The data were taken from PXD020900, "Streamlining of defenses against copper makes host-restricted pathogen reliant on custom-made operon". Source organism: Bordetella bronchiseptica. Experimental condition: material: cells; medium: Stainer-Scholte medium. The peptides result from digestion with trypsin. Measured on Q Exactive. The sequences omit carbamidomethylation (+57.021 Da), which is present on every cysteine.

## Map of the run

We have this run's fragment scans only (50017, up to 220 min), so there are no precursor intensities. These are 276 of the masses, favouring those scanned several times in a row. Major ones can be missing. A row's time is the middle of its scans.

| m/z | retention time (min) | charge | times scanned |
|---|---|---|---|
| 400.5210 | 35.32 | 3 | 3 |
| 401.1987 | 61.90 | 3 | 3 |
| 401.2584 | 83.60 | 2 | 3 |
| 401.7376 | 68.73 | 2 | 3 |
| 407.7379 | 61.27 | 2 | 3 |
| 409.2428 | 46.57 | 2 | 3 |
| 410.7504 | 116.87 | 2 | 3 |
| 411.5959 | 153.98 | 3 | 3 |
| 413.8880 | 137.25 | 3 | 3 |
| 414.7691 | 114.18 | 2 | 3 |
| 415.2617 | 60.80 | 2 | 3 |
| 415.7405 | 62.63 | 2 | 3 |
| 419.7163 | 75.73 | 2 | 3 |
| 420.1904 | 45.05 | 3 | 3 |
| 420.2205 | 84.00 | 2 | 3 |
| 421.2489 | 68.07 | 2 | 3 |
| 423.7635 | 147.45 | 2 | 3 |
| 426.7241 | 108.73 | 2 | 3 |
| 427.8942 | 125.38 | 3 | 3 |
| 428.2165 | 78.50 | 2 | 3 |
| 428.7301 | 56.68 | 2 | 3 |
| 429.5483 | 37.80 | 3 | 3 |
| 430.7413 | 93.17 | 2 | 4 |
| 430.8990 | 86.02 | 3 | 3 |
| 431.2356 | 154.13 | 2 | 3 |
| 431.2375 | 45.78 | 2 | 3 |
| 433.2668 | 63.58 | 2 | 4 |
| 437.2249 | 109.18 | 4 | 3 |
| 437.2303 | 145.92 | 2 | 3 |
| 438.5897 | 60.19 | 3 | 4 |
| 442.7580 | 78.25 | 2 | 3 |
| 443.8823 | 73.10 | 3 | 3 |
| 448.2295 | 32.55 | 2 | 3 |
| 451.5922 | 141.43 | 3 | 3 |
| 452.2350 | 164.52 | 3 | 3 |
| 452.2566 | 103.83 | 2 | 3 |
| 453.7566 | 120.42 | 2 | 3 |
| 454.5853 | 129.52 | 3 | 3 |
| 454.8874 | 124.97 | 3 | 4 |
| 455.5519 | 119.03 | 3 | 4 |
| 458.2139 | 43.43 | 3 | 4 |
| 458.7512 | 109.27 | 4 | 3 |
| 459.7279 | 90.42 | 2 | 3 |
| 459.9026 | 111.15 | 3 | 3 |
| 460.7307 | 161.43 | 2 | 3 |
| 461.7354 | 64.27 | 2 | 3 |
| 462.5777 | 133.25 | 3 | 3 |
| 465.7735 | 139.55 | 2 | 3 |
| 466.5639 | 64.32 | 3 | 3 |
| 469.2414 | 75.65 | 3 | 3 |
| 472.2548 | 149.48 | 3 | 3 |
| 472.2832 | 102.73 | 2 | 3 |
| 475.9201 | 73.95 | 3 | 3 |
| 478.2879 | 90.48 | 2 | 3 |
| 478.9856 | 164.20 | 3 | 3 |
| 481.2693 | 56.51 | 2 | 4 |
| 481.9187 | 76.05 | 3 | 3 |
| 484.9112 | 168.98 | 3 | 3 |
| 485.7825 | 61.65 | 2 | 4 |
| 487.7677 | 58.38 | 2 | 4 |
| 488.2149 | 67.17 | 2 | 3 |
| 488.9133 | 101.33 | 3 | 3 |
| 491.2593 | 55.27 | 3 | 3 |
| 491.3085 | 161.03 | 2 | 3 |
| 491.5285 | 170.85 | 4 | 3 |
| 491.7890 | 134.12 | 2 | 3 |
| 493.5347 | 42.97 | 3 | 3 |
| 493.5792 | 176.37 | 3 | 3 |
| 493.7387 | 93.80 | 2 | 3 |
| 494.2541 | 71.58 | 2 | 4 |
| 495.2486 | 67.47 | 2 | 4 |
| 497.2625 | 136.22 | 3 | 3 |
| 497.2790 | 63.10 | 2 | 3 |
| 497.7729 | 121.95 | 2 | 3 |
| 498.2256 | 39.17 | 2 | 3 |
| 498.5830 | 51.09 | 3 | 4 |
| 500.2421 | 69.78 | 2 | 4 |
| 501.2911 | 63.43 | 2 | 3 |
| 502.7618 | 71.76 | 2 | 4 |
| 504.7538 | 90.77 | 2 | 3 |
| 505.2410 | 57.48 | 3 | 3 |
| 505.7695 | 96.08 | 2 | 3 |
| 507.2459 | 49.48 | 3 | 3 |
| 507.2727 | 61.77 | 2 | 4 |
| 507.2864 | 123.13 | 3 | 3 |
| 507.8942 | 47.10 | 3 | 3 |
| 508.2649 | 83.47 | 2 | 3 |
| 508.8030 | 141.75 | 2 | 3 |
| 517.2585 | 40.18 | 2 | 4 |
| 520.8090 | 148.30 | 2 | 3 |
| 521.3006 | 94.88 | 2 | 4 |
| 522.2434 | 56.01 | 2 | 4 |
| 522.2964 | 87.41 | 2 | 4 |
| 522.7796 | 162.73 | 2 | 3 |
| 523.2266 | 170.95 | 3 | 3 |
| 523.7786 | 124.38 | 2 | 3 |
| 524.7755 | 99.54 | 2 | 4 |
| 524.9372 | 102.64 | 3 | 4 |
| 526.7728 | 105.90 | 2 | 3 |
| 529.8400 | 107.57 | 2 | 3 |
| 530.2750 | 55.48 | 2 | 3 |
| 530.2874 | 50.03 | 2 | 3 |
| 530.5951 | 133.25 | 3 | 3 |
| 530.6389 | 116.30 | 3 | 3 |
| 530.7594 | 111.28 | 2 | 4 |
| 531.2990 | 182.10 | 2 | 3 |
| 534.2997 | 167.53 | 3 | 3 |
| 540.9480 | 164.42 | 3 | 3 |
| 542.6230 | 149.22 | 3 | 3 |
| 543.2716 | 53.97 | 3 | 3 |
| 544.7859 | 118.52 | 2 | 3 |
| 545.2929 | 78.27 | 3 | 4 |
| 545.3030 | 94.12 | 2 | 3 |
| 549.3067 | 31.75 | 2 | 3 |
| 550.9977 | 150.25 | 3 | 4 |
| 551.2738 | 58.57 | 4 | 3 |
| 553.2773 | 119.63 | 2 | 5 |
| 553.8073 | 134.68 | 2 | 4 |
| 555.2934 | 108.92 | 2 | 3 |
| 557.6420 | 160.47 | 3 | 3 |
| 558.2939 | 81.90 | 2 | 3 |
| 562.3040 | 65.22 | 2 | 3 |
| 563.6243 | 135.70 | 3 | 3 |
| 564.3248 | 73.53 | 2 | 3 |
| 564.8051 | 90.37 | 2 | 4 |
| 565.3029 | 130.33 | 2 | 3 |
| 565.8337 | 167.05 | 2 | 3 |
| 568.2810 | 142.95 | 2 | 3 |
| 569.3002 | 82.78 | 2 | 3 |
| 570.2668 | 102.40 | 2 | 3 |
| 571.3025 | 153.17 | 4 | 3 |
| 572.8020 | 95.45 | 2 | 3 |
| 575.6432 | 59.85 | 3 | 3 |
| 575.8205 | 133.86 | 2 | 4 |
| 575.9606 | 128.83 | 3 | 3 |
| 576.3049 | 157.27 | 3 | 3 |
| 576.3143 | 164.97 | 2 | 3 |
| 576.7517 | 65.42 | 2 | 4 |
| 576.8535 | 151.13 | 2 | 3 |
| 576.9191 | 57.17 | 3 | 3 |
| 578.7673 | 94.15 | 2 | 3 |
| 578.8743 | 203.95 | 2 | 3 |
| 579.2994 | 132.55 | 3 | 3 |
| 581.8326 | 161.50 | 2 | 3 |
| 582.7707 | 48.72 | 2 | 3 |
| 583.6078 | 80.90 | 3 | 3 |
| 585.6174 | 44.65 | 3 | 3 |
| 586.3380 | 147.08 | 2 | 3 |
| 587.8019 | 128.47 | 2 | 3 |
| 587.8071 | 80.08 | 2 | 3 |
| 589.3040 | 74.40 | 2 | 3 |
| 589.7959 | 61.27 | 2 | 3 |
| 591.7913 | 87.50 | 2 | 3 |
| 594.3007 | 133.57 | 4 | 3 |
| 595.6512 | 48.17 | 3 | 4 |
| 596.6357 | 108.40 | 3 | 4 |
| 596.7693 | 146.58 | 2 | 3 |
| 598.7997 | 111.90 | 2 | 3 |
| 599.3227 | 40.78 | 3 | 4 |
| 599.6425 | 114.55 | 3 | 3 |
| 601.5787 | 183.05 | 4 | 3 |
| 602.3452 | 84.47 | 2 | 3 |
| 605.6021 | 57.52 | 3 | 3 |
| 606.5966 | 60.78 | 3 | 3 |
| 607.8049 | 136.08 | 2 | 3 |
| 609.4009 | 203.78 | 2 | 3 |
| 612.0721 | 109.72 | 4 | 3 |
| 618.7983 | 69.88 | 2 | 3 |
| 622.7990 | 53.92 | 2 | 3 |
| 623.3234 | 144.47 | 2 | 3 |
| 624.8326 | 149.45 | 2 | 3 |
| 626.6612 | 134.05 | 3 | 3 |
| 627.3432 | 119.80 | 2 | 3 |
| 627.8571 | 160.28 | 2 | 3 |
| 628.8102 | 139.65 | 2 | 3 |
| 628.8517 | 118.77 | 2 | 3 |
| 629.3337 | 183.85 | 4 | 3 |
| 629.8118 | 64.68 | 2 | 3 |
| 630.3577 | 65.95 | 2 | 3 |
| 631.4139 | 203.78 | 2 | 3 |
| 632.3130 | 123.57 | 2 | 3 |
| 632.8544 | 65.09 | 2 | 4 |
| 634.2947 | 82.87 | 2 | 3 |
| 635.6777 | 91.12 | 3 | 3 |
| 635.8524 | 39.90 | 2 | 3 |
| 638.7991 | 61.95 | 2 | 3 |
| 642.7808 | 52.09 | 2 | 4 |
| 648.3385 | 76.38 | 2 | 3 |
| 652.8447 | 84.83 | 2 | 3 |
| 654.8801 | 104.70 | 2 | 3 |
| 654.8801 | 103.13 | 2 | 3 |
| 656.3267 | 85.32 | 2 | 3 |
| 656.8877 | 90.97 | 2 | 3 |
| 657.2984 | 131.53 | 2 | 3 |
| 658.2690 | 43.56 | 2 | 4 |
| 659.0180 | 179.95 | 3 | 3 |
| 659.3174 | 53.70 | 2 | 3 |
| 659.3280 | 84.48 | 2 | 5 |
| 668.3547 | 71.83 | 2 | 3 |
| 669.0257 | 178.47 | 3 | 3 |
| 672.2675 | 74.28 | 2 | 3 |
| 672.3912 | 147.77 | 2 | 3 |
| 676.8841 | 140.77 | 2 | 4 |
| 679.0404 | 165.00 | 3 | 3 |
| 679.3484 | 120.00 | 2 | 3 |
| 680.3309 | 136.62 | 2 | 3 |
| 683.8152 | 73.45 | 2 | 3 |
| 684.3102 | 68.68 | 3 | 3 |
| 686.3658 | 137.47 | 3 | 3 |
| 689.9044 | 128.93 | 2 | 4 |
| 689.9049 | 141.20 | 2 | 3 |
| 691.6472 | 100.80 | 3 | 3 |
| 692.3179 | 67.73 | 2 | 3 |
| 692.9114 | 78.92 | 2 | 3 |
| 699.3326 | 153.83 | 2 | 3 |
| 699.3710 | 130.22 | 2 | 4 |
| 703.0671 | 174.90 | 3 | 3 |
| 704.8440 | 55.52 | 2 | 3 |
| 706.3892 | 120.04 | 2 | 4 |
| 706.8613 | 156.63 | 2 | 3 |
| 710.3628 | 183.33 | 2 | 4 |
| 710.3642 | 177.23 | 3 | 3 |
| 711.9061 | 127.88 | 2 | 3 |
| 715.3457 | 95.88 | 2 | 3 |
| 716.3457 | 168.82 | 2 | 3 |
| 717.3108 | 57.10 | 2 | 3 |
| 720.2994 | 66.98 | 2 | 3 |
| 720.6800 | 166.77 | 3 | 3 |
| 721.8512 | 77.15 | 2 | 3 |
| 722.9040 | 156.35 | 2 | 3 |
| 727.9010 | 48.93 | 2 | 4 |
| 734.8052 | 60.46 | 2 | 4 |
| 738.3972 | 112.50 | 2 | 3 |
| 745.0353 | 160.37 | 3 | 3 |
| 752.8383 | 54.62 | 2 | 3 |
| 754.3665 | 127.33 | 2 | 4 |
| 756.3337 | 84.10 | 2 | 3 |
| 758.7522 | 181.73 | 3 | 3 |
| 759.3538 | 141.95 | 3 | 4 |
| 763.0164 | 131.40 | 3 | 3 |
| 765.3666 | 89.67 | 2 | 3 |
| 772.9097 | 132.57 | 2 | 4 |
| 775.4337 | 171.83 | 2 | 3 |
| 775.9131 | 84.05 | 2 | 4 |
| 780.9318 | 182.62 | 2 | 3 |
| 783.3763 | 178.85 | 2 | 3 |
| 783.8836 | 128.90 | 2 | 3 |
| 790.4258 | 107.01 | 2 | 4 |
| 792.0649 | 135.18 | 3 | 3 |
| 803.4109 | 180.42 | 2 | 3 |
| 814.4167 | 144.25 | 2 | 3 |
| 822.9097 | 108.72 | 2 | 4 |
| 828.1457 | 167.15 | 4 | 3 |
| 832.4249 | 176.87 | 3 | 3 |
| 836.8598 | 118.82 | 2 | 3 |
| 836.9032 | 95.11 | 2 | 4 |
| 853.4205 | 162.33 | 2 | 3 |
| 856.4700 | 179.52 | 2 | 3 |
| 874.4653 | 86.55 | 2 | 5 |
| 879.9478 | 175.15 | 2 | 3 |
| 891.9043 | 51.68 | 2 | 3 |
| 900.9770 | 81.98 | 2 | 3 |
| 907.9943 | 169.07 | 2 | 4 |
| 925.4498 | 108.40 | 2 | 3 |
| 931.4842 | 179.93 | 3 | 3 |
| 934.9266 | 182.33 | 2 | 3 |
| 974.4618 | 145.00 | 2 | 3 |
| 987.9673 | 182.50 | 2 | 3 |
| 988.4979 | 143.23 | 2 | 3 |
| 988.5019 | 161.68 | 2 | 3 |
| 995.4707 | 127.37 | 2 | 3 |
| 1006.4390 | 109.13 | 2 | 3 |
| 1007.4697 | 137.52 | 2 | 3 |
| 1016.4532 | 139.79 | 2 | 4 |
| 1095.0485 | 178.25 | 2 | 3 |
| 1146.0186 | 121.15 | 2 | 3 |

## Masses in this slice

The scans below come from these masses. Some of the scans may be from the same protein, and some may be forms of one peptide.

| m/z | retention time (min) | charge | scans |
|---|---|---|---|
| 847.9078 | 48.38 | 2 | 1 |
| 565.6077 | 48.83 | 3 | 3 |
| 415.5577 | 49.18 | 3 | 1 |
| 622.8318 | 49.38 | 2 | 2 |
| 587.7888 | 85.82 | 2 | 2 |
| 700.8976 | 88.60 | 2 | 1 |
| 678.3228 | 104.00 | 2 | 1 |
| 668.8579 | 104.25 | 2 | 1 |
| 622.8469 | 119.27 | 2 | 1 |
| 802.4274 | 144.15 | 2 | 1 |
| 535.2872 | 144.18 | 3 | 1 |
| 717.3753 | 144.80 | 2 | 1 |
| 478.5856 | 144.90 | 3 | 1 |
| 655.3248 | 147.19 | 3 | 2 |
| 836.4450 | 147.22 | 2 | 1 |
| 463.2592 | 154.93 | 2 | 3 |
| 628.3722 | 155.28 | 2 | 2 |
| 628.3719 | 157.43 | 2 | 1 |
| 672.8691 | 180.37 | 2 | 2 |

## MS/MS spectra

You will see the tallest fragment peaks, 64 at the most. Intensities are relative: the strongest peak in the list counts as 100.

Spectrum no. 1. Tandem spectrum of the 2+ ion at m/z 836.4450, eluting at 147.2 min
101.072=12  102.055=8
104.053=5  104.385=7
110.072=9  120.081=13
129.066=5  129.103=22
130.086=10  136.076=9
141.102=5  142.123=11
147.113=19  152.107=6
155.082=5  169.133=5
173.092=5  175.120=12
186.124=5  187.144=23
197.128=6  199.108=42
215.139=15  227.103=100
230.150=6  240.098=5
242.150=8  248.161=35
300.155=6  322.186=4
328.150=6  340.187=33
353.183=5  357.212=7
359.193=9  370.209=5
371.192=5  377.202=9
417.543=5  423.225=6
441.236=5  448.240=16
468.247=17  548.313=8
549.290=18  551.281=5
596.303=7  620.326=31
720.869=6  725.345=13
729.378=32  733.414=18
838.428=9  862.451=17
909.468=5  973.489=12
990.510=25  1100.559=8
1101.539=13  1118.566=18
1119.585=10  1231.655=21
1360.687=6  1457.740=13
Possible peptides:
1) LTPELQQEIATAETK - secure
Source protein: Protein tex (tex, A0ABR4RHD6)
Labelled peaks: int PE (227.103) | int TP (199.108) | y2 (248.161) | int PEL (340.187) | y13++ (729.378) | y6 (620.326) | y9 (990.510) | a2 (187.144) | y1-H2O (129.103) | y11 (1231.655) | y1 (147.113) | y5 (549.290) | y10 (1118.566) | y7 (733.414) | y8 (862.451) | int PELQ (468.247) | y4 (448.240) | b2 (215.139) | int PELQQE (725.345) | y13 (1457.740) | y10-NH3 (1101.539) | imm Q (101.072) | y9-NH3 (973.489) | y1-NH3 (130.086) | y3 (377.202) | y3-H2O (359.193) | imm E (102.055) | int LQ (242.150) | y10-H2O (1100.559) | int PELQQ (596.303) | int IATA (357.212) | int TPE (328.150) | b2-H2O (197.128) | b4-H2O (423.225) | y2-H2O (230.150) | y12 (1360.687) | y13-NH3++ (720.869) | int ELQ-H2O (353.183) | int ELQ (371.192) | int LQQ (370.209) | b4 (441.236) | int AT (173.092) | int AT-H2O (155.082) | y10-NH3++ (551.281)

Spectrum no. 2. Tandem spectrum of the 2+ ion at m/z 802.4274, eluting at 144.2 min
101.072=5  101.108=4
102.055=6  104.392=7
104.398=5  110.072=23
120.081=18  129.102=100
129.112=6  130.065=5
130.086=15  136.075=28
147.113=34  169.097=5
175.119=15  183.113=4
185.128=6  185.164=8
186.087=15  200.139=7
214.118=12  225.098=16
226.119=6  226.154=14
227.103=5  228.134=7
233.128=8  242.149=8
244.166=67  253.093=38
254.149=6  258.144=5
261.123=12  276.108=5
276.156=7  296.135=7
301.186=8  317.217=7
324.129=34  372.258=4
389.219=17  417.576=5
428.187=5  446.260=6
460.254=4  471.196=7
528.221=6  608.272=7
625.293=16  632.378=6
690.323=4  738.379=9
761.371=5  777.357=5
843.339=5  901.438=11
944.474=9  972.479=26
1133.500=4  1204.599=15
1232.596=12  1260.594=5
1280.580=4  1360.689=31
Possible peptides:
1) [-17.0265]-QRLEDLYAPYKPK - secure
Source protein: Protein tex (tex, A0ABR4RHD6)
Labelled peaks: y1-H2O (129.102) | y2 (244.166) | y1 (147.113) | b11 (1360.689) | imm Y (136.075) | b8 (972.479) | int PYK (389.219) | b5 (625.293) | a10 (1204.599) | y1-NH3 (130.086) | y2-H2O (226.154) | b10 (1232.596) | b7 (901.438) | b6 (738.379) | b5-NH3 (608.272) | imm E (102.055) | y5 (632.378) | imm R (129.112) | imm Q (101.072) | int APYK (460.254) | imm K (101.108) | y3 (372.258)

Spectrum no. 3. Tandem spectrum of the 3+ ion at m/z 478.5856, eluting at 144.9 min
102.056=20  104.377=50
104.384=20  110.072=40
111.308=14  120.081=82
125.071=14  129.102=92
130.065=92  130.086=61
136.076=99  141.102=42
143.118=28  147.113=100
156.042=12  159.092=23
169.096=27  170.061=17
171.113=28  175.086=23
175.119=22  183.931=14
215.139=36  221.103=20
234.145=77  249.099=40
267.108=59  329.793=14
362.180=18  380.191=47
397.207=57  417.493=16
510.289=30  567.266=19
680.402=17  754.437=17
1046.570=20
Possible peptides:
1) EHLWSTGLLYSK - secure
Source protein: Protein tex (tex, A0ABR4RHD6)
Labelled peaks: y1 (147.113) | imm Y (136.076) | y1-H2O (129.102) | y2 (234.145) | y1-NH3 (130.086) | b2 (267.108) | y3 (397.207) | b3 (380.191) | b2-H2O (249.099) | imm H (110.072) | y4 (510.289) | int GL-CO (143.118) | int GL (171.113) | imm W (159.092) | a1 (102.056) | b3-H2O (362.180) | y6 (680.402)

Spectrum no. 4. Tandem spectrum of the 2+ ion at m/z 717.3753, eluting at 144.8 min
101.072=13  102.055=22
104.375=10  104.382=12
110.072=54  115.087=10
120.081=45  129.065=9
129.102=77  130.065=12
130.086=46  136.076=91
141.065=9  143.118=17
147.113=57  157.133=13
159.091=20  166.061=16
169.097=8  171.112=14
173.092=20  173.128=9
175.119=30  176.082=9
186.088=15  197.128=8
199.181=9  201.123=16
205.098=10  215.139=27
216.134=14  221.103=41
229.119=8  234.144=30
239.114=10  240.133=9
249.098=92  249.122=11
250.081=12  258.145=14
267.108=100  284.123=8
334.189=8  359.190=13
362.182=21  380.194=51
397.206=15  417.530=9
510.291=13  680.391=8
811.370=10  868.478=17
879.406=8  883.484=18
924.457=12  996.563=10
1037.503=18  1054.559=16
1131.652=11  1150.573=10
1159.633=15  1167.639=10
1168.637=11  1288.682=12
The same neutral mass as scan 3, at another charge and at about the same time. Shared peaks include that scan's b2, b3, y1, y2, y3, y4 and y6.
Possible peptides:
1) EHLWSTGLLYSK - secure
Source protein: Protein tex (tex, A0ABR4RHD6)
Labelled peaks: b2 (267.108) | b2-H2O (249.098) | imm Y (136.076) | y1-H2O (129.102) | y1 (147.113) | imm H (110.072) | b3 (380.194) | y1-NH3 (130.086) | y2 (234.144) | a1 (102.055) | b3-H2O (362.182) | imm W (159.091) | int GL-CO (143.118) | y8 (868.478) | y9 (1054.559) | y3 (397.206) | int GL (171.112) | y2-H2O (216.134) | int STGL (359.190) | y4 (510.291) | b8 (924.457) | y10 iso1 (1168.637) | a2 (239.114) | b7 (811.370) | y10 (1167.639) | y6 (680.391)

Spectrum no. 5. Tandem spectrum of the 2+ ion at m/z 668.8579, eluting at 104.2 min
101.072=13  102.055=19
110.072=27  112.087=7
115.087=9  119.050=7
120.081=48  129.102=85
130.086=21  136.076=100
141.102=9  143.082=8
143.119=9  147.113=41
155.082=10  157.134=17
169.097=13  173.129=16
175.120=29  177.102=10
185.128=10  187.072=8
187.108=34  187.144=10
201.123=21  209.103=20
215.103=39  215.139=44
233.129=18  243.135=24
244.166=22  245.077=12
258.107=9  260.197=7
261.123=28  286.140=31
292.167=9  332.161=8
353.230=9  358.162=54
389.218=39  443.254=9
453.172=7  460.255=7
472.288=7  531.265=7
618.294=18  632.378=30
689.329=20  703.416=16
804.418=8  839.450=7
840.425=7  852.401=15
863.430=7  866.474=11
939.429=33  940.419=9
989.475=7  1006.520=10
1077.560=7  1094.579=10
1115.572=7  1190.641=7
Compared with scan 2, this peptide measures about 267.14 Da lighter. Shared peaks include scan 2's y1, y2 and y5. Shifted by that mass: that scan's b5 to 358.162 (b3 here).
Possible peptides:
1) LEDLYAPYKPK - secure
Source protein: Protein tex (tex, A0ABR4RHD6)
Labelled peaks: imm Y (136.076) | y1-H2O (129.102) | b3 (358.162) | a2 (215.139) | y1 (147.113) | int PYK (389.218) | y5 (632.378) | b2 (243.135) | y2 (244.166) | y1-NH3 (130.086) | imm E (102.055) | y6 (703.416) | y7 (866.474) | int YAP (332.161) | int APYK (460.255) | y9-NH3 (1077.560)
Probable co-eluting peptide: DVALSYASANGGGR, 2+, precursor 669.32. Ions: y1 (175.120) | b2 (215.103) | b3 (286.140) | y6 (531.265) | y7 (618.294) | y8 (689.329) | y9 (852.401) | y10 (939.429)

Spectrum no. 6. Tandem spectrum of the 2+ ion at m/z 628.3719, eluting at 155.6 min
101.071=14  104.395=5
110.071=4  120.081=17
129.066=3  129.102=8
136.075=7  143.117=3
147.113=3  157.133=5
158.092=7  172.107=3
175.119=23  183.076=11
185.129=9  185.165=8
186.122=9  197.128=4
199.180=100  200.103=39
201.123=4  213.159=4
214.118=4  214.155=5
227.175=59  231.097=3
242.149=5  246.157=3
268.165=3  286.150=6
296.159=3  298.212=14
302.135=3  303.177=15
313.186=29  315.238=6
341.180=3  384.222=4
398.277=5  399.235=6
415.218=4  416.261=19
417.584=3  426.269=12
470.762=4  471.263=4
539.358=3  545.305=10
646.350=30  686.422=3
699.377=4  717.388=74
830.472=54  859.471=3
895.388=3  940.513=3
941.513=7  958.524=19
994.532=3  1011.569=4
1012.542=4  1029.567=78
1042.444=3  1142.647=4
Possible peptides:
1) IIAQLATEIGAR - secure
Source protein: Protein tex (tex, A0ABR4RHD6)
Labelled peaks: a2 (199.180) | y10 (1029.567) | y7 (717.388) | b2 (227.175) | y8 (830.472) | int AQ (200.103) | y6 (646.350) | int IAQ (313.186) | y1 (175.119) | y4 (416.261) | y9 (958.524) | y3 (303.177) | imm Q (101.071) | b3 (298.212) | b4 (426.269) | y5 (545.305) | int IA (185.129) | y1-NH3 (158.092) | y3-NH3 (286.150) | y4-NH3 (399.235) | int IA-CO (157.133) | int QL-CO (214.155) | int QL (242.149) | a4 (398.277) | y11 (1142.647) | y7-H2O (699.377) | y10-NH3 (1012.542) | int LATE (415.218) | int AQLA (384.222) | y9-H2O++ (470.762) | b5 (539.358) | y9-H2O (940.513) | int AQ-CO (172.107) | int GA (129.066) | int ATE (302.135) | y2 (246.157) | int TE (231.097)

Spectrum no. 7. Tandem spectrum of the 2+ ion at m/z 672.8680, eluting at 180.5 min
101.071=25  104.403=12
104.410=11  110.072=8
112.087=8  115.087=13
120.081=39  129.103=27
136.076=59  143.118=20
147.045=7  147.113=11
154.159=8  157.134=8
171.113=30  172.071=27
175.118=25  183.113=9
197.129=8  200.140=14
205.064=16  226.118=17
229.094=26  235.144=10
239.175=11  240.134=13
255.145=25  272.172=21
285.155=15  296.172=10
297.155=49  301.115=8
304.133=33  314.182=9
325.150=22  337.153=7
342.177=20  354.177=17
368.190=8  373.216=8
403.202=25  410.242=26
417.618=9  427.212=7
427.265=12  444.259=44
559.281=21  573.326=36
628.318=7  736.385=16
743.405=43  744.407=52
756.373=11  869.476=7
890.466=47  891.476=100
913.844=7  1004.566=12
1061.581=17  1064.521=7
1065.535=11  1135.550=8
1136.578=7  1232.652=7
Possible peptides:
1) LGNGLFALDATPR - secure
Source protein: Protein tex (tex, A0ABR4RHD6)
Labelled peaks: y8 (890.466) | y4 (444.259) | y7 (743.405) | imm F (120.081) | b2 (171.113) | int GNG (229.094) | y2-NH3 (255.145) | y1 (175.118) | b4-NH3 (325.150) | y5 (559.281) | y2 (272.172) | a2 (143.118) | b4 (342.177) | b3 (285.155) | a4 (314.182) | imm R-NH3 (112.087) | y3 (373.216)

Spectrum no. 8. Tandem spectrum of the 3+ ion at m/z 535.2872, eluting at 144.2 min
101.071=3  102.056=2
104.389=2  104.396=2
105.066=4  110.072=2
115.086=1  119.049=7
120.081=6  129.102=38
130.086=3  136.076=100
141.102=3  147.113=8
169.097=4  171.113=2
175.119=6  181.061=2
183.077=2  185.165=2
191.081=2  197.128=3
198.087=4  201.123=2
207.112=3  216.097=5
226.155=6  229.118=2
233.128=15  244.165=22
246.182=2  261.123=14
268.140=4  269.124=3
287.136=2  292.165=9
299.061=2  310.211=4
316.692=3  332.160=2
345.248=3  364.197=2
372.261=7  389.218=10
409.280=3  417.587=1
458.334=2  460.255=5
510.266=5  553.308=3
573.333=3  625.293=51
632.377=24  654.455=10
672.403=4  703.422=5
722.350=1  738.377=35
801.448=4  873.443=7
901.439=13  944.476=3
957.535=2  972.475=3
Same neutral mass as scan 2, at another charge and at about the same time. The peaks in common include scan 2's b5, b6, b7, b8, y1, y2, y3 and y5.
Possible peptides:
1) [-17.0265]-QRLEDLYAPYKPK - secure
Source protein: Protein tex (tex, A0ABR4RHD6)
Labelled peaks: imm Y (136.076) | b5 (625.293) | y1-H2O (129.102) | b6 (738.377) | y5 (632.377) | y2 (244.165) | int PY-CO (233.128) | int PY (261.123) | b7 (901.439) | int PYK (389.218) | int YK (292.165) | y1 (147.113) | a7 (873.443) | y3 (372.261) | y2-H2O (226.155) | int APYK (460.255) | b4 (510.266) | int AP (169.097) | b2 (268.140) | imm Q (101.071) | y1-NH3 (130.086) | b8 (972.475) | a8 (944.476) | y5++ (316.692) | int AP-CO (141.102) | int YAP (332.160) | int DL (229.118) | int DL-CO (201.123) | imm E (102.056) | b3-NH3 (364.197)
Probable co-eluting peptide: LGVEVIAVDR, 2+, precursor 535.81. Ions: b2 (171.113) | y1 (175.119) | y5 (573.333) | y6 (672.403) | y7 (801.448) | y9 (957.535)

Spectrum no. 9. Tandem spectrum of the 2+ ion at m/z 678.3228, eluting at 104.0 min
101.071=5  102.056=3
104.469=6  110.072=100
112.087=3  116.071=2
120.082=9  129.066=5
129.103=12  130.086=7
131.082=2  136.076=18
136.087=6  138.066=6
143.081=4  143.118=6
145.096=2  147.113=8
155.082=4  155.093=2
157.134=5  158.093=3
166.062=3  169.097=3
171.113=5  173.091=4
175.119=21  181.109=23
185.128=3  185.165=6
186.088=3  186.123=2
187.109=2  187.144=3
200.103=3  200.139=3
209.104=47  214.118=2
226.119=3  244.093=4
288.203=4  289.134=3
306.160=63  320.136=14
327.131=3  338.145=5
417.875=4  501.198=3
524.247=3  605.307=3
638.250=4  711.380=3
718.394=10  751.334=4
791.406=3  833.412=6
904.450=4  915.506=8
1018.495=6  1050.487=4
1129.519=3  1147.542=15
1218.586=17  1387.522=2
Possible peptides:
1) HAENADLLADMR - secure
Source protein: Protein tex (tex, A0ABR4RHD6)
Labelled peaks: imm H (110.072) | y2 (306.160) | b2 (209.104) | a2 (181.109) | y1 (175.119) | y11 (1218.586) | y10 (1147.542) | b3-H2O (320.136) | y6 (718.394) | y7 (833.412) | y9 (1018.495) | int LA-CO (157.134) | b3 (338.145) | y8 (904.450) | b7 (751.334) | b10 (1050.487) | b6 (638.250) | int EN (244.093) | int LA (185.128) | int NA (186.088) | imm E (102.056) | imm R-NH3 (112.087) | y1-NH3 (158.093) | y10-H2O (1129.519) | y5 (605.307) | y2-NH3 (289.134)

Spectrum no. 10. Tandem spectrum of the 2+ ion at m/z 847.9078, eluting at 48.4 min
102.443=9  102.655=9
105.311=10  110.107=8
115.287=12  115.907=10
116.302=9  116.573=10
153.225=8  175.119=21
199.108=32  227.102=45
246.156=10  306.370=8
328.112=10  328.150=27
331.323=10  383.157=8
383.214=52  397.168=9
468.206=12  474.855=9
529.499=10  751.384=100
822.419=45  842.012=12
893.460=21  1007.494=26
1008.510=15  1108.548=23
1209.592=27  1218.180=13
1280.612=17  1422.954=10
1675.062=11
Possible peptides:
1) PETSATTNAAPGVDHAR - secure
Source protein: Protein tex (tex, A0ABR4RHD6)
Labelled peaks: y7 (751.384) | y3 (383.214) | b2 (227.102) | y8 (822.419) | a2 (199.108) | b3 (328.150) | y12 (1209.592) | y10 (1007.494) | y11 (1108.548) | y1 (175.119) | y9 (893.460) | b5-H2O (468.206) | y2 (246.156) | b4-H2O (397.168)

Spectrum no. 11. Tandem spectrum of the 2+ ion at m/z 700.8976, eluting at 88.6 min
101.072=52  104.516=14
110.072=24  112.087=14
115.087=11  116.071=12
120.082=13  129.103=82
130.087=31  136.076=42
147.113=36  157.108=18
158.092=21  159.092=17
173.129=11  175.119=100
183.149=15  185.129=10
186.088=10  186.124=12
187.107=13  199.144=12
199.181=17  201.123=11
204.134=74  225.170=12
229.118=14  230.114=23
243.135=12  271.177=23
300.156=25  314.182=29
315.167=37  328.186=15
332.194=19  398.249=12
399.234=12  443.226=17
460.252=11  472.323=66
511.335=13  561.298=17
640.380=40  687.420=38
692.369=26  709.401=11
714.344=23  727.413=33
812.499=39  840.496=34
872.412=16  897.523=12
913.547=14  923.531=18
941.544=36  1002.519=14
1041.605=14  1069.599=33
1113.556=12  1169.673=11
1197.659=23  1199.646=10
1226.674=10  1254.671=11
Possible peptides:
1) RGAILESITQQGK - secure
Source protein: Protein tex (tex, A0ABR4RHD6)
Labelled peaks: y1-H2O (129.103) | y2 (204.134) | imm Q (101.072) | b6 (640.380) | a8 (812.499) | y3-NH3 (315.167) | y1 (147.113) | b9 (941.544) | b8 (840.496) | b10 (1069.599) | b7 (727.413) | y1-NH3 (130.087) | y3-H2O (314.182) | b11 (1197.659) | y3 (332.194) | b9-H2O (923.531) | y5 (561.298) | y4-NH3 (443.226) | a10 (1041.605) | imm R-NH3 (112.087) | a9 (913.547) | b5 (511.335) | y2-NH3 (187.107) | y2-H2O (186.124) | b4 (398.249) | y4 (460.252) | a11 (1169.673) | b12 (1254.671) | b7-H2O (709.401) | y12-H2O (1226.674)
Probable co-eluting peptide: RIEAEDTGVAALR, 2+, precursor 700.88. Ions: y1 (175.119) | b3 (399.234) | y7 (687.420) | b6 (714.344) | b8 (872.412) | y10 (1002.519) | b11 (1113.556)

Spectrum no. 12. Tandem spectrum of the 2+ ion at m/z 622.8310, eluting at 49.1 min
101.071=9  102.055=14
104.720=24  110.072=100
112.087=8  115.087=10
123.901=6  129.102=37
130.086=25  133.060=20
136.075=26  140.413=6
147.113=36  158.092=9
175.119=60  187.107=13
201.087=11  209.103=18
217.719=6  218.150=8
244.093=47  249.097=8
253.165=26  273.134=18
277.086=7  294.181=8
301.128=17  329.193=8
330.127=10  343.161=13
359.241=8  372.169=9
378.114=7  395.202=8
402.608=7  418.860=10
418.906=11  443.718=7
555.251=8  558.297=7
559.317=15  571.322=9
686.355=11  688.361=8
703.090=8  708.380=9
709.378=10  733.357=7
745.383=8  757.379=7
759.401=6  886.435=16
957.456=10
Possible peptides:
1) LRESAEAEAIR - secure
Source protein: Protein tex (tex, A0ABR4RHD6)
Labelled peaks: y1 (175.119) | b2-NH3 (253.165) | b8 (886.435) | y5 (559.317) | imm E (102.055) | b6 (686.355) | b9 (957.456) | int EAE (330.127) | y1-NH3 (158.092) | y6 (688.361) | y3 (359.241) | imm R-NH3 (112.087) | b8++ (443.718) | b7 (757.379) | y7 (759.401)

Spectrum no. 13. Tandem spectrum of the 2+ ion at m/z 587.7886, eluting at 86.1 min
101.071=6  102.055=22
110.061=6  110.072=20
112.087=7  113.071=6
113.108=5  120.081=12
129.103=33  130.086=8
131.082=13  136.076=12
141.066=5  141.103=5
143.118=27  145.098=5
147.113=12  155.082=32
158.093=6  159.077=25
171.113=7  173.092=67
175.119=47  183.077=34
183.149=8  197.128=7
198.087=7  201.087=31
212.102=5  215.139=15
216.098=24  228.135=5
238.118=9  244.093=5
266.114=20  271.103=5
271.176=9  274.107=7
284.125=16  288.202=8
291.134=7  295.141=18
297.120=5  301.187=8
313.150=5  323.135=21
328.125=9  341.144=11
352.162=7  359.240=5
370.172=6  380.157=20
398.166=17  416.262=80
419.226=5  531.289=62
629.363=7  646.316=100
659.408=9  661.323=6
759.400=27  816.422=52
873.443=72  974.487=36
Possible peptides:
1) EATGGLDDGALR - secure
Source protein: Protein tex (tex, A0ABR4RHD6)
Labelled peaks: y6 (646.316) | y4 (416.262) | y9 (873.443) | a2 (173.092) | y5 (531.289) | y8 (816.422) | y1 (175.119) | y10 (974.487) | b2-H2O (183.077) | b2 (201.087) | y7 (759.400) | int GL-CO (143.118) | int TG (159.077) | int TGG (216.098) | a1 (102.055) | b5-H2O (398.166) | b3-H2O (284.125) | int TG-CO (131.082) | b4-H2O (341.144) | y2-NH3 (271.176) | y2 (288.202) | int GL (171.113) | imm R-NH3 (112.087) | int TGG-H2O (198.087) | y1-NH3 (158.093) | int DGA (244.093) | y3 (359.240) | int GGL (228.135) | int TG-H2O (141.066)

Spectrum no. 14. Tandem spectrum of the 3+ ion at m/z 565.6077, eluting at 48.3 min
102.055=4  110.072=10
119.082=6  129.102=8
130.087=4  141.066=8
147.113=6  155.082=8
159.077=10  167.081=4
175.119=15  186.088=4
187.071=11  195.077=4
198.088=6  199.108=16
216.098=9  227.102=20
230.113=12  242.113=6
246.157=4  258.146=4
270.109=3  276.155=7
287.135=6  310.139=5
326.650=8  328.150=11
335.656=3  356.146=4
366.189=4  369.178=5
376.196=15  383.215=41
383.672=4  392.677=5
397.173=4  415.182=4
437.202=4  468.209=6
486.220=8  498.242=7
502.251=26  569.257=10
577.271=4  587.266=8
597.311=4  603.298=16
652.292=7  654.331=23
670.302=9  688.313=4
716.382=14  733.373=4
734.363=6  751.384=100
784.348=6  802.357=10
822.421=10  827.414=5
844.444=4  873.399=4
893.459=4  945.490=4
The same neutral mass as scan 10, in a different charge state and at about the same time. Shared peaks include that scan's b2, b3, y1, y2, y3, y7, y8 and y9.
Possible peptides:
1) PETSATTNAAPGVDHAR - secure
Source protein: Protein tex (tex, A0ABR4RHD6)
Labelled peaks: y7 (751.384) | y3 (383.215) | y6 (654.331) | b2 (227.102) | a2 (199.108) | y7++ (376.196) | y1 (175.119) | b3 (328.150) | imm H (110.072) | y8 (822.421) | b6-H2O (569.257) | int SA (159.077) | b8 (802.357) | int TN (216.098) | b7-H2O (670.302) | int PG (155.082) | b5 (486.220) | b6 (587.266) | int SA-H2O (141.066) | y4 (498.242) | int TNA (287.135) | int TN-H2O (198.088) | y7-NH3 (734.363) | b5-H2O (468.209) | b8-H2O (784.348) | b3-H2O (310.139) | int PGVD (369.178) | y9 (893.459) | y2 (246.157) | y5 (597.311) | b4 (415.182) | imm E (102.055) | int PGVDHA (577.271) | b9 (873.399) | int NA (186.088) | b7 (688.313) | y3-NH3 (366.189) | y7-H2O (733.373) | b4-H2O (397.173)
Probable co-eluting peptide: GETQLTPEEK, 2+, precursor 566.28. Ions: y1 (147.113) | b2 (187.071) | y2 (276.155) | y4 (502.251) | y5 (603.298) | y6 (716.382) | y7 (844.444) | y8 (945.490)

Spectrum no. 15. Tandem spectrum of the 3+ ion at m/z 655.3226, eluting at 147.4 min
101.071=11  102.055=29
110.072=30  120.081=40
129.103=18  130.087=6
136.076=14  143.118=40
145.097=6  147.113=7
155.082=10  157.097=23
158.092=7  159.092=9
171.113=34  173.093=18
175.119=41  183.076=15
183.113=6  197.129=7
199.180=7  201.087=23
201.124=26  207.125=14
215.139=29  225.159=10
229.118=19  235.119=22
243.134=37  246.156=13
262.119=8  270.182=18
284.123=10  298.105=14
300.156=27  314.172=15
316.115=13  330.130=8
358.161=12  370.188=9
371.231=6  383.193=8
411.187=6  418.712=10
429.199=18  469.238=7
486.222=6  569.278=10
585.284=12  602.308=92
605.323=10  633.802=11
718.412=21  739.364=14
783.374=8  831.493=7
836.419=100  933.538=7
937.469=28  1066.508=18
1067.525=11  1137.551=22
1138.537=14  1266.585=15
Possible peptides:
1) VGLEADLEAETPHPCVAR - secure
Source protein: Protein tex (tex, A0ABR4RHD6)
Labelled peaks: y7 (836.419) | y5 (602.308) | y1 (175.119) | int GL-CO (143.118) | int LE (243.134) | int GL (171.113) | imm H (110.072) | int LE-CO (215.139) | imm E (102.055) | y8 (937.469) | int GLE (300.156) | int DL-CO (201.124) | b2 (157.097) | int EA (201.087) | int PH (235.119) | y10 (1137.551) | int DL (229.118) | b3 (270.182) | int LEAD (429.199) | y9 (1066.508) | a2 (129.103) | int EA-CO (173.093) | y11 (1266.585) | int LEA (314.172) | int EA-H2O (183.076) | int EAD-H2O (298.105) | y6 (739.364) | int PH-CO (207.125) | int EAD (316.115) | y2 (246.156) | b6 (585.284) | int DLE (358.161) | y11++ (633.802) | y7++ (418.712) | y10++ (569.278) | y6++ (370.188) | int EAE (330.130) | y14++ (783.374) | y1-NH3 (158.092) | y8++ (469.238)

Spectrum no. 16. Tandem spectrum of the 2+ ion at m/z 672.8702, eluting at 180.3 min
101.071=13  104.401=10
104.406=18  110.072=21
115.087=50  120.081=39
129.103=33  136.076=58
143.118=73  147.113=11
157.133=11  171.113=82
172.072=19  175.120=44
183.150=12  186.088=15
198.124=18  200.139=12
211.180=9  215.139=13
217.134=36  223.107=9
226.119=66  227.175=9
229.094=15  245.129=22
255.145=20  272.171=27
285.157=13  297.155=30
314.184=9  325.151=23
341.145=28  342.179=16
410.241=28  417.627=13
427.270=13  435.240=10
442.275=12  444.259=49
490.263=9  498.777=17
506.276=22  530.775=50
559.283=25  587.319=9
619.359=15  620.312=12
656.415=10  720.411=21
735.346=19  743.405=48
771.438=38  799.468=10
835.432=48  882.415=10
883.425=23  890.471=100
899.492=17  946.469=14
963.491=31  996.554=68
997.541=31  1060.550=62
Same precursor as scan 7 and at about the same time. Recurring here: scan 7's b3, b4, y1, y2, y4, y5, y7 and y8.
Possible peptides:
1) LGNGLFALDATPR - secure
Source protein: Protein tex (tex, A0ABR4RHD6)
Labelled peaks: y8 (890.471) | b2 (171.113) | a2 (143.118) | y4 (444.259) | y7 (743.405) | y1 (175.120) | imm F (120.081) | y2 (272.171) | y5 (559.283) | b4-NH3 (325.151) | y2-NH3 (255.145) | b4 (342.179) | int GNG (229.094) | b3 (285.157) | a4 (314.184)
Probable co-eluting peptide: GILPQDTLAM[+15.9949]LR, 2+, precursor 672.37. Ions: y3 (435.240) | y4 (506.276) | y5 (619.359) | y6 (720.411) | y7 (835.432) | y8 (963.491) | y9 (1060.550)

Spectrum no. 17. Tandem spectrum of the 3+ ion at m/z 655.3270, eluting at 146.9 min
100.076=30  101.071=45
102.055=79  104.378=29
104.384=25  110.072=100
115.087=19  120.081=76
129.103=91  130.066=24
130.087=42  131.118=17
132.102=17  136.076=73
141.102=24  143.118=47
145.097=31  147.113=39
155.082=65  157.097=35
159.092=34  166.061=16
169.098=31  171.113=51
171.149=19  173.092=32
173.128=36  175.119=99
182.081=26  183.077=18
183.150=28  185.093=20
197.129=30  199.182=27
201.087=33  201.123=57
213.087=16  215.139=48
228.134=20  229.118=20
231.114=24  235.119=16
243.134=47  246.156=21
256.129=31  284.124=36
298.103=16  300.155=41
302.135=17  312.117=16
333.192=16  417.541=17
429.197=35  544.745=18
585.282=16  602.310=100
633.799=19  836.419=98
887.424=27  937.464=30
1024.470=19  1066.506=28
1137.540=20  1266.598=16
The same precursor as scan 15. The peaks in common include that scan's y2, y5, y7, y8, y9, y10, y11 and y11++.
Possible peptides:
1) VGLEADLEAETPHPCVAR - probable
Source protein: Protein tex (tex, A0ABR4RHD6)
Labelled peaks: imm H (110.072) | y5 (602.310) | y1 (175.119) | y7 (836.419) | a2 (129.103) | imm E (102.055) | int GLE (300.155) | int AET-H2O (284.124) | int LEAD (429.197) | b2 (157.097) | y8 (937.464) | y9 (1066.506) | y2 (246.156) | y10 (1137.540) | y11++ (633.799) | int AET (302.135) | y11 (1266.598) | b6 (585.282)

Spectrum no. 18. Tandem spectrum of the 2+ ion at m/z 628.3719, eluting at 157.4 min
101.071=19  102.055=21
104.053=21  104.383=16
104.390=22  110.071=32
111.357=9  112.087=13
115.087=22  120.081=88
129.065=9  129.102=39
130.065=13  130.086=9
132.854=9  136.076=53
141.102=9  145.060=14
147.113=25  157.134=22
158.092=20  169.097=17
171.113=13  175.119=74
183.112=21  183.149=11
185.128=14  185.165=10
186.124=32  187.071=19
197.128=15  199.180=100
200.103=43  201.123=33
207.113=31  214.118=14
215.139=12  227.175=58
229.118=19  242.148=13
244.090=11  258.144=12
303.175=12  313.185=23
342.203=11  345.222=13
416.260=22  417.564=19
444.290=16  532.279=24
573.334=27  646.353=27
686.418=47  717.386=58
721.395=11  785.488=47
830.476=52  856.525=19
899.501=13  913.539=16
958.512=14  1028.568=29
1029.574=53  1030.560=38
Same precursor as scan 6, but 2 min later. The peaks in common include that scan's b2, y1, y3, y4, y6, y7, y8 and y10.
Possible peptides:
1) IIAQLATEIGAR - secure
Source protein: Protein tex (tex, A0ABR4RHD6)
Labelled peaks: a2 (199.180) | y1 (175.119) | y7 (717.386) | b2 (227.175) | y10 (1029.574) | y8 (830.476) | y6 (646.353) | int IAQ (313.185) | y4 (416.260) | imm E (102.055) | y1-NH3 (158.092) | imm Q (101.071) | imm R-NH3 (112.087) | int IGA (242.148) | y3 (303.175)

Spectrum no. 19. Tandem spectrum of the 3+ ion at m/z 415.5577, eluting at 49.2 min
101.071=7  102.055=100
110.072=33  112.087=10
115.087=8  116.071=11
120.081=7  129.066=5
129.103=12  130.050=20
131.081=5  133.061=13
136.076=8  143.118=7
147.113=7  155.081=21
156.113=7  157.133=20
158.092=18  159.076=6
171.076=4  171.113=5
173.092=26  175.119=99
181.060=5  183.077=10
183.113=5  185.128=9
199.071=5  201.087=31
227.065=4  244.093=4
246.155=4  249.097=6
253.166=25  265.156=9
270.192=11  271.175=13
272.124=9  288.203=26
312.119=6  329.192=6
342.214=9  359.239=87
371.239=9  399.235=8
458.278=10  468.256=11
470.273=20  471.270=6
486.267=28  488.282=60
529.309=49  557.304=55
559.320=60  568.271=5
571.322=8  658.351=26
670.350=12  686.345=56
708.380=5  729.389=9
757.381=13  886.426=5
Same neutral mass as scan 12, at another charge and at about the same time. The peaks in common include scan 12's b6, b7, b8, y1, y3 and y5.
Possible peptides:
1) LRESAEAEAIR - secure
Source protein: Protein tex (tex, A0ABR4RHD6)
Labelled peaks: imm E (102.055) | y1 (175.119) | y3 (359.239) | y5 (559.320) | y4 (488.282) | b6 (686.345) | b5 (557.304) | a5 (529.309) | int AE (201.087) | b4 (486.267) | y2 (288.203) | int AE-CO (173.092) | a6 (658.351) | b2-NH3 (253.166) | y4-H2O (470.273) | int AI-CO (157.133) | y1-NH3 (158.092) | y2-NH3 (271.175) | b7 (757.381) | y6-H2O (670.350) | b2 (270.192) | b4-H2O (468.256) | int AE-H2O (183.077) | imm R-NH3 (112.087) | a3 (371.239) | y3-NH3 (342.214) | int AI (185.128) | int AEA (272.124) | a7 (729.389) | b3 (399.235) | int SA (159.076) | int SA-CO (131.081) | b8 (886.426)

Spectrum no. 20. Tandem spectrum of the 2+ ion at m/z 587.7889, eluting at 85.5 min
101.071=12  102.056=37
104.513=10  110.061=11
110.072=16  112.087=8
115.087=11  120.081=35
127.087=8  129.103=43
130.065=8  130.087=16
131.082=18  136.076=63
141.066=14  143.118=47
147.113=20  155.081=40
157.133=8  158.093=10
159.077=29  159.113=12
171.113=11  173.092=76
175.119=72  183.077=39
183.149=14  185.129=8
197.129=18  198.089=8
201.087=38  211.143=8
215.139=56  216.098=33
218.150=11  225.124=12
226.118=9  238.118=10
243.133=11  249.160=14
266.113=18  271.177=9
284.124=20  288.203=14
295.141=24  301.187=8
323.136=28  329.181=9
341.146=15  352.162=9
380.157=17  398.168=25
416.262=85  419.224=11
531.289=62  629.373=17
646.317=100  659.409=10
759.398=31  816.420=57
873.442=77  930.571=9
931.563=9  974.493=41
The same precursor as scan 13. The peaks in common include that scan's y2, y4, y5, y6, y7, y8, y9 and y10.
Possible peptides:
1) EATGGLDDGALR - secure
Source protein: Protein tex (tex, A0ABR4RHD6)
Labelled peaks: y6 (646.317) | y4 (416.262) | y9 (873.442) | a2 (173.092) | y1 (175.119) | y5 (531.289) | y8 (816.420) | int GL-CO (143.118) | y10 (974.493) | b2-H2O (183.077) | b2 (201.087) | a1 (102.056) | int TGG (216.098) | y7 (759.398) | int TG (159.077) | b5-H2O (398.168) | b3-H2O (284.124) | int TG-CO (131.082) | b4-H2O (341.146) | y2 (288.203) | int TG-H2O (141.066) | int GL (171.113) | y1-NH3 (158.093) | y2-NH3 (271.177) | int TGGL (329.181) | imm R-NH3 (112.087) | int TGG-H2O (198.089) | int AL-CO (157.133) | int AL (185.129)

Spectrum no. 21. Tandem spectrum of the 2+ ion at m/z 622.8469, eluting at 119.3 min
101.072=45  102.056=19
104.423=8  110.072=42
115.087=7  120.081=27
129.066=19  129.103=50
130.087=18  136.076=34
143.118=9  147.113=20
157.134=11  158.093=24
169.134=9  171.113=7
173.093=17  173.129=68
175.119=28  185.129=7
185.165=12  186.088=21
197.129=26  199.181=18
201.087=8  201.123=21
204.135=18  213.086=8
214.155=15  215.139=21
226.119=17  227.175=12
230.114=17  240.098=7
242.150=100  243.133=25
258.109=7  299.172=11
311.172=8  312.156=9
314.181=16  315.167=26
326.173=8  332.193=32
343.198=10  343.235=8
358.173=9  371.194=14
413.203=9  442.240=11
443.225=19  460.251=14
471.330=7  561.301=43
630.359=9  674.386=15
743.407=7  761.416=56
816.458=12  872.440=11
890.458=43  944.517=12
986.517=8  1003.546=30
Compared with scan 11, this peptide measures about 156.10 Da lighter. Recurring here: scan 11's y1, y2, y3, y4 and y5. Moved by the same mass: scan 11's b4 to 242.150 (b3 here).
Possible peptides:
1) GAILESITQQGK - secure
Source protein: Protein tex (tex, A0ABR4RHD6)
Labelled peaks: b3 (242.150) | int SI-CO (173.129) | y7 (761.416) | y1-H2O (129.103) | a2 (101.072) | y5 (561.301) | y8 (890.458) | y3 (332.193) | y9 (1003.546) | int IT-H2O (197.129) | y3-NH3 (315.167) | int LE (243.133) | int QG-CO (158.093) | int IT (215.139) | int QG (186.088) | int SI (201.123) | y1 (147.113) | y4-NH3 (443.225) | imm E (102.056) | b2 (129.066) | y2 (204.135) | int IL-CO (199.181) | y1-NH3 (130.087) | int TQ (230.114) | y3-H2O (314.181) | y6 (674.386) | a3 (214.155) | y4 (460.251) | int IL (227.175) | int AI-CO (157.134) | y8-H2O (872.440) | y4-H2O (442.240) | int ITQ (343.198) | int TQQ (358.173) | y9-NH3 (986.517) | y7-H2O (743.407) | int AI (185.129)

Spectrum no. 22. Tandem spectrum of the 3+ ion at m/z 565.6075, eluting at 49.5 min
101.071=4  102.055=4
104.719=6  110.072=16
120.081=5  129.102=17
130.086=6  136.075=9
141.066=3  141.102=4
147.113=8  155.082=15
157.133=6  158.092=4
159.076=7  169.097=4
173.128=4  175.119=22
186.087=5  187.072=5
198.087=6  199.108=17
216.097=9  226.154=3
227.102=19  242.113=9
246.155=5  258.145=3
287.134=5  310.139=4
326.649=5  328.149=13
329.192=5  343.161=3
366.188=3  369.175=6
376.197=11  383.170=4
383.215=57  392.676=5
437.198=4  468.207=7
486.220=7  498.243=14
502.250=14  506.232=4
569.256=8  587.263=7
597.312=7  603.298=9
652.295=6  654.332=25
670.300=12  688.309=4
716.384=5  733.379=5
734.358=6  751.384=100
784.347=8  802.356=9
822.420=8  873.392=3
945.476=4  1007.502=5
The same neutral mass as scan 10, at another charge. The peaks in common include that scan's b2, b3, y1, y2, y3, y7, y8 and y10.
Possible peptides:
1) PETSATTNAAPGVDHAR - secure
Source protein: Protein tex (tex, A0ABR4RHD6)
Labelled peaks: y7 (751.384) | y3 (383.215) | y6 (654.332) | y1 (175.119) | b2 (227.102) | a2 (199.108) | imm H (110.072) | int PG (155.082) | y4 (498.243) | b3 (328.149) | b7-H2O (670.300) | y7++ (376.197) | b8 (802.356) | int TN (216.097) | b6-H2O (569.256) | y8 (822.420) | b8-H2O (784.347) | b5-H2O (468.207) | b6 (587.263) | int SA (159.076) | b5 (486.220) | y5 (597.312) | int TN-H2O (198.087) | int PGVD (369.175) | y7-NH3 (734.358) | int TNA (287.134) | y10 (1007.502) | int NA (186.087) | y7-H2O (733.379) | y2 (246.155) | b7 (688.309) | imm E (102.055) | y1-NH3 (158.092) | b3-H2O (310.139) | int AP-CO (141.102) | int PGVDH (506.232) | int AP (169.097) | b9 (873.392) | y3-NH3 (366.188) | int SA-H2O (141.066)

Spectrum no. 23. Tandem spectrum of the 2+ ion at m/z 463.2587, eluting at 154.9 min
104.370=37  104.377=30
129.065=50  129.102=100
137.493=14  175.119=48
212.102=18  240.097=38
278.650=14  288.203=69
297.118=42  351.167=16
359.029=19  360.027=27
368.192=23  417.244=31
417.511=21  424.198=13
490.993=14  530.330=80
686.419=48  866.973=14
Possible peptides:
1) [-17.0265]-QQGVLELR - secure
Source protein: Protein tex (tex, A0ABR4RHD6)
Labelled peaks: y4 (530.330) | y2 (288.203) | y6 (686.419) | y1 (175.119) | b3 (297.118) | b2 (240.097) | y3 (417.244) | a2 (212.102)

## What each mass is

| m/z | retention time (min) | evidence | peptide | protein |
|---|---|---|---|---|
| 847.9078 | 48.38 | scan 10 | PETSATTNAAPGVDHAR | tex |
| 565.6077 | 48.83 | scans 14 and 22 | PETSATTNAAPGVDHAR | tex |
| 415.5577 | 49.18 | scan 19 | LRESAEAEAIR | tex |
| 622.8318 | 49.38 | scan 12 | LRESAEAEAIR | tex |
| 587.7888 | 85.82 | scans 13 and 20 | EATGGLDDGALR | tex |
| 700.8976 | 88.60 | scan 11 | RGAILESITQQGK | tex |
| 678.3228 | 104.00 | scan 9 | HAENADLLADMR | tex |
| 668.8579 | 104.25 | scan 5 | LEDLYAPYKPK | tex |
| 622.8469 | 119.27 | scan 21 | GAILESITQQGK | tex |
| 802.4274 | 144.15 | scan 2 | [-17.0265]-QRLEDLYAPYKPK | tex |
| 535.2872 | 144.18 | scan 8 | [-17.0265]-QRLEDLYAPYKPK | tex |
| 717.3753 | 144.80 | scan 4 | EHLWSTGLLYSK | tex |
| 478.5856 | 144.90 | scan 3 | EHLWSTGLLYSK | tex |
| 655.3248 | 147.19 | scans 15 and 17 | VGLEADLEAETPHPCVAR | tex |
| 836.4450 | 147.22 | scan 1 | LTPELQQEIATAETK | tex |
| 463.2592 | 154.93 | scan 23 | [-17.0265]-QQGVLELR | tex |
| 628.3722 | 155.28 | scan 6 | IIAQLATEIGAR | tex |
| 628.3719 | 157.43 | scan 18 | IIAQLATEIGAR | tex |
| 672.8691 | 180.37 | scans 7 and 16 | LGNGLFALDATPR | tex |

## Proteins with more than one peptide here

- Scans 1, 2, 3, 4, 5, 6, 7, 8, 9, 10, 11, 12, 13, 14, 15, 16, 17, 18, 19, 20, 21, 22 and 23: 14 peptides of Protein tex (tex, A0ABR4RHD6). These scans cover residues 11-39, 65-76, 92-132, 192-215, 253-278, 285-297 and 325-335 of its 800 residues.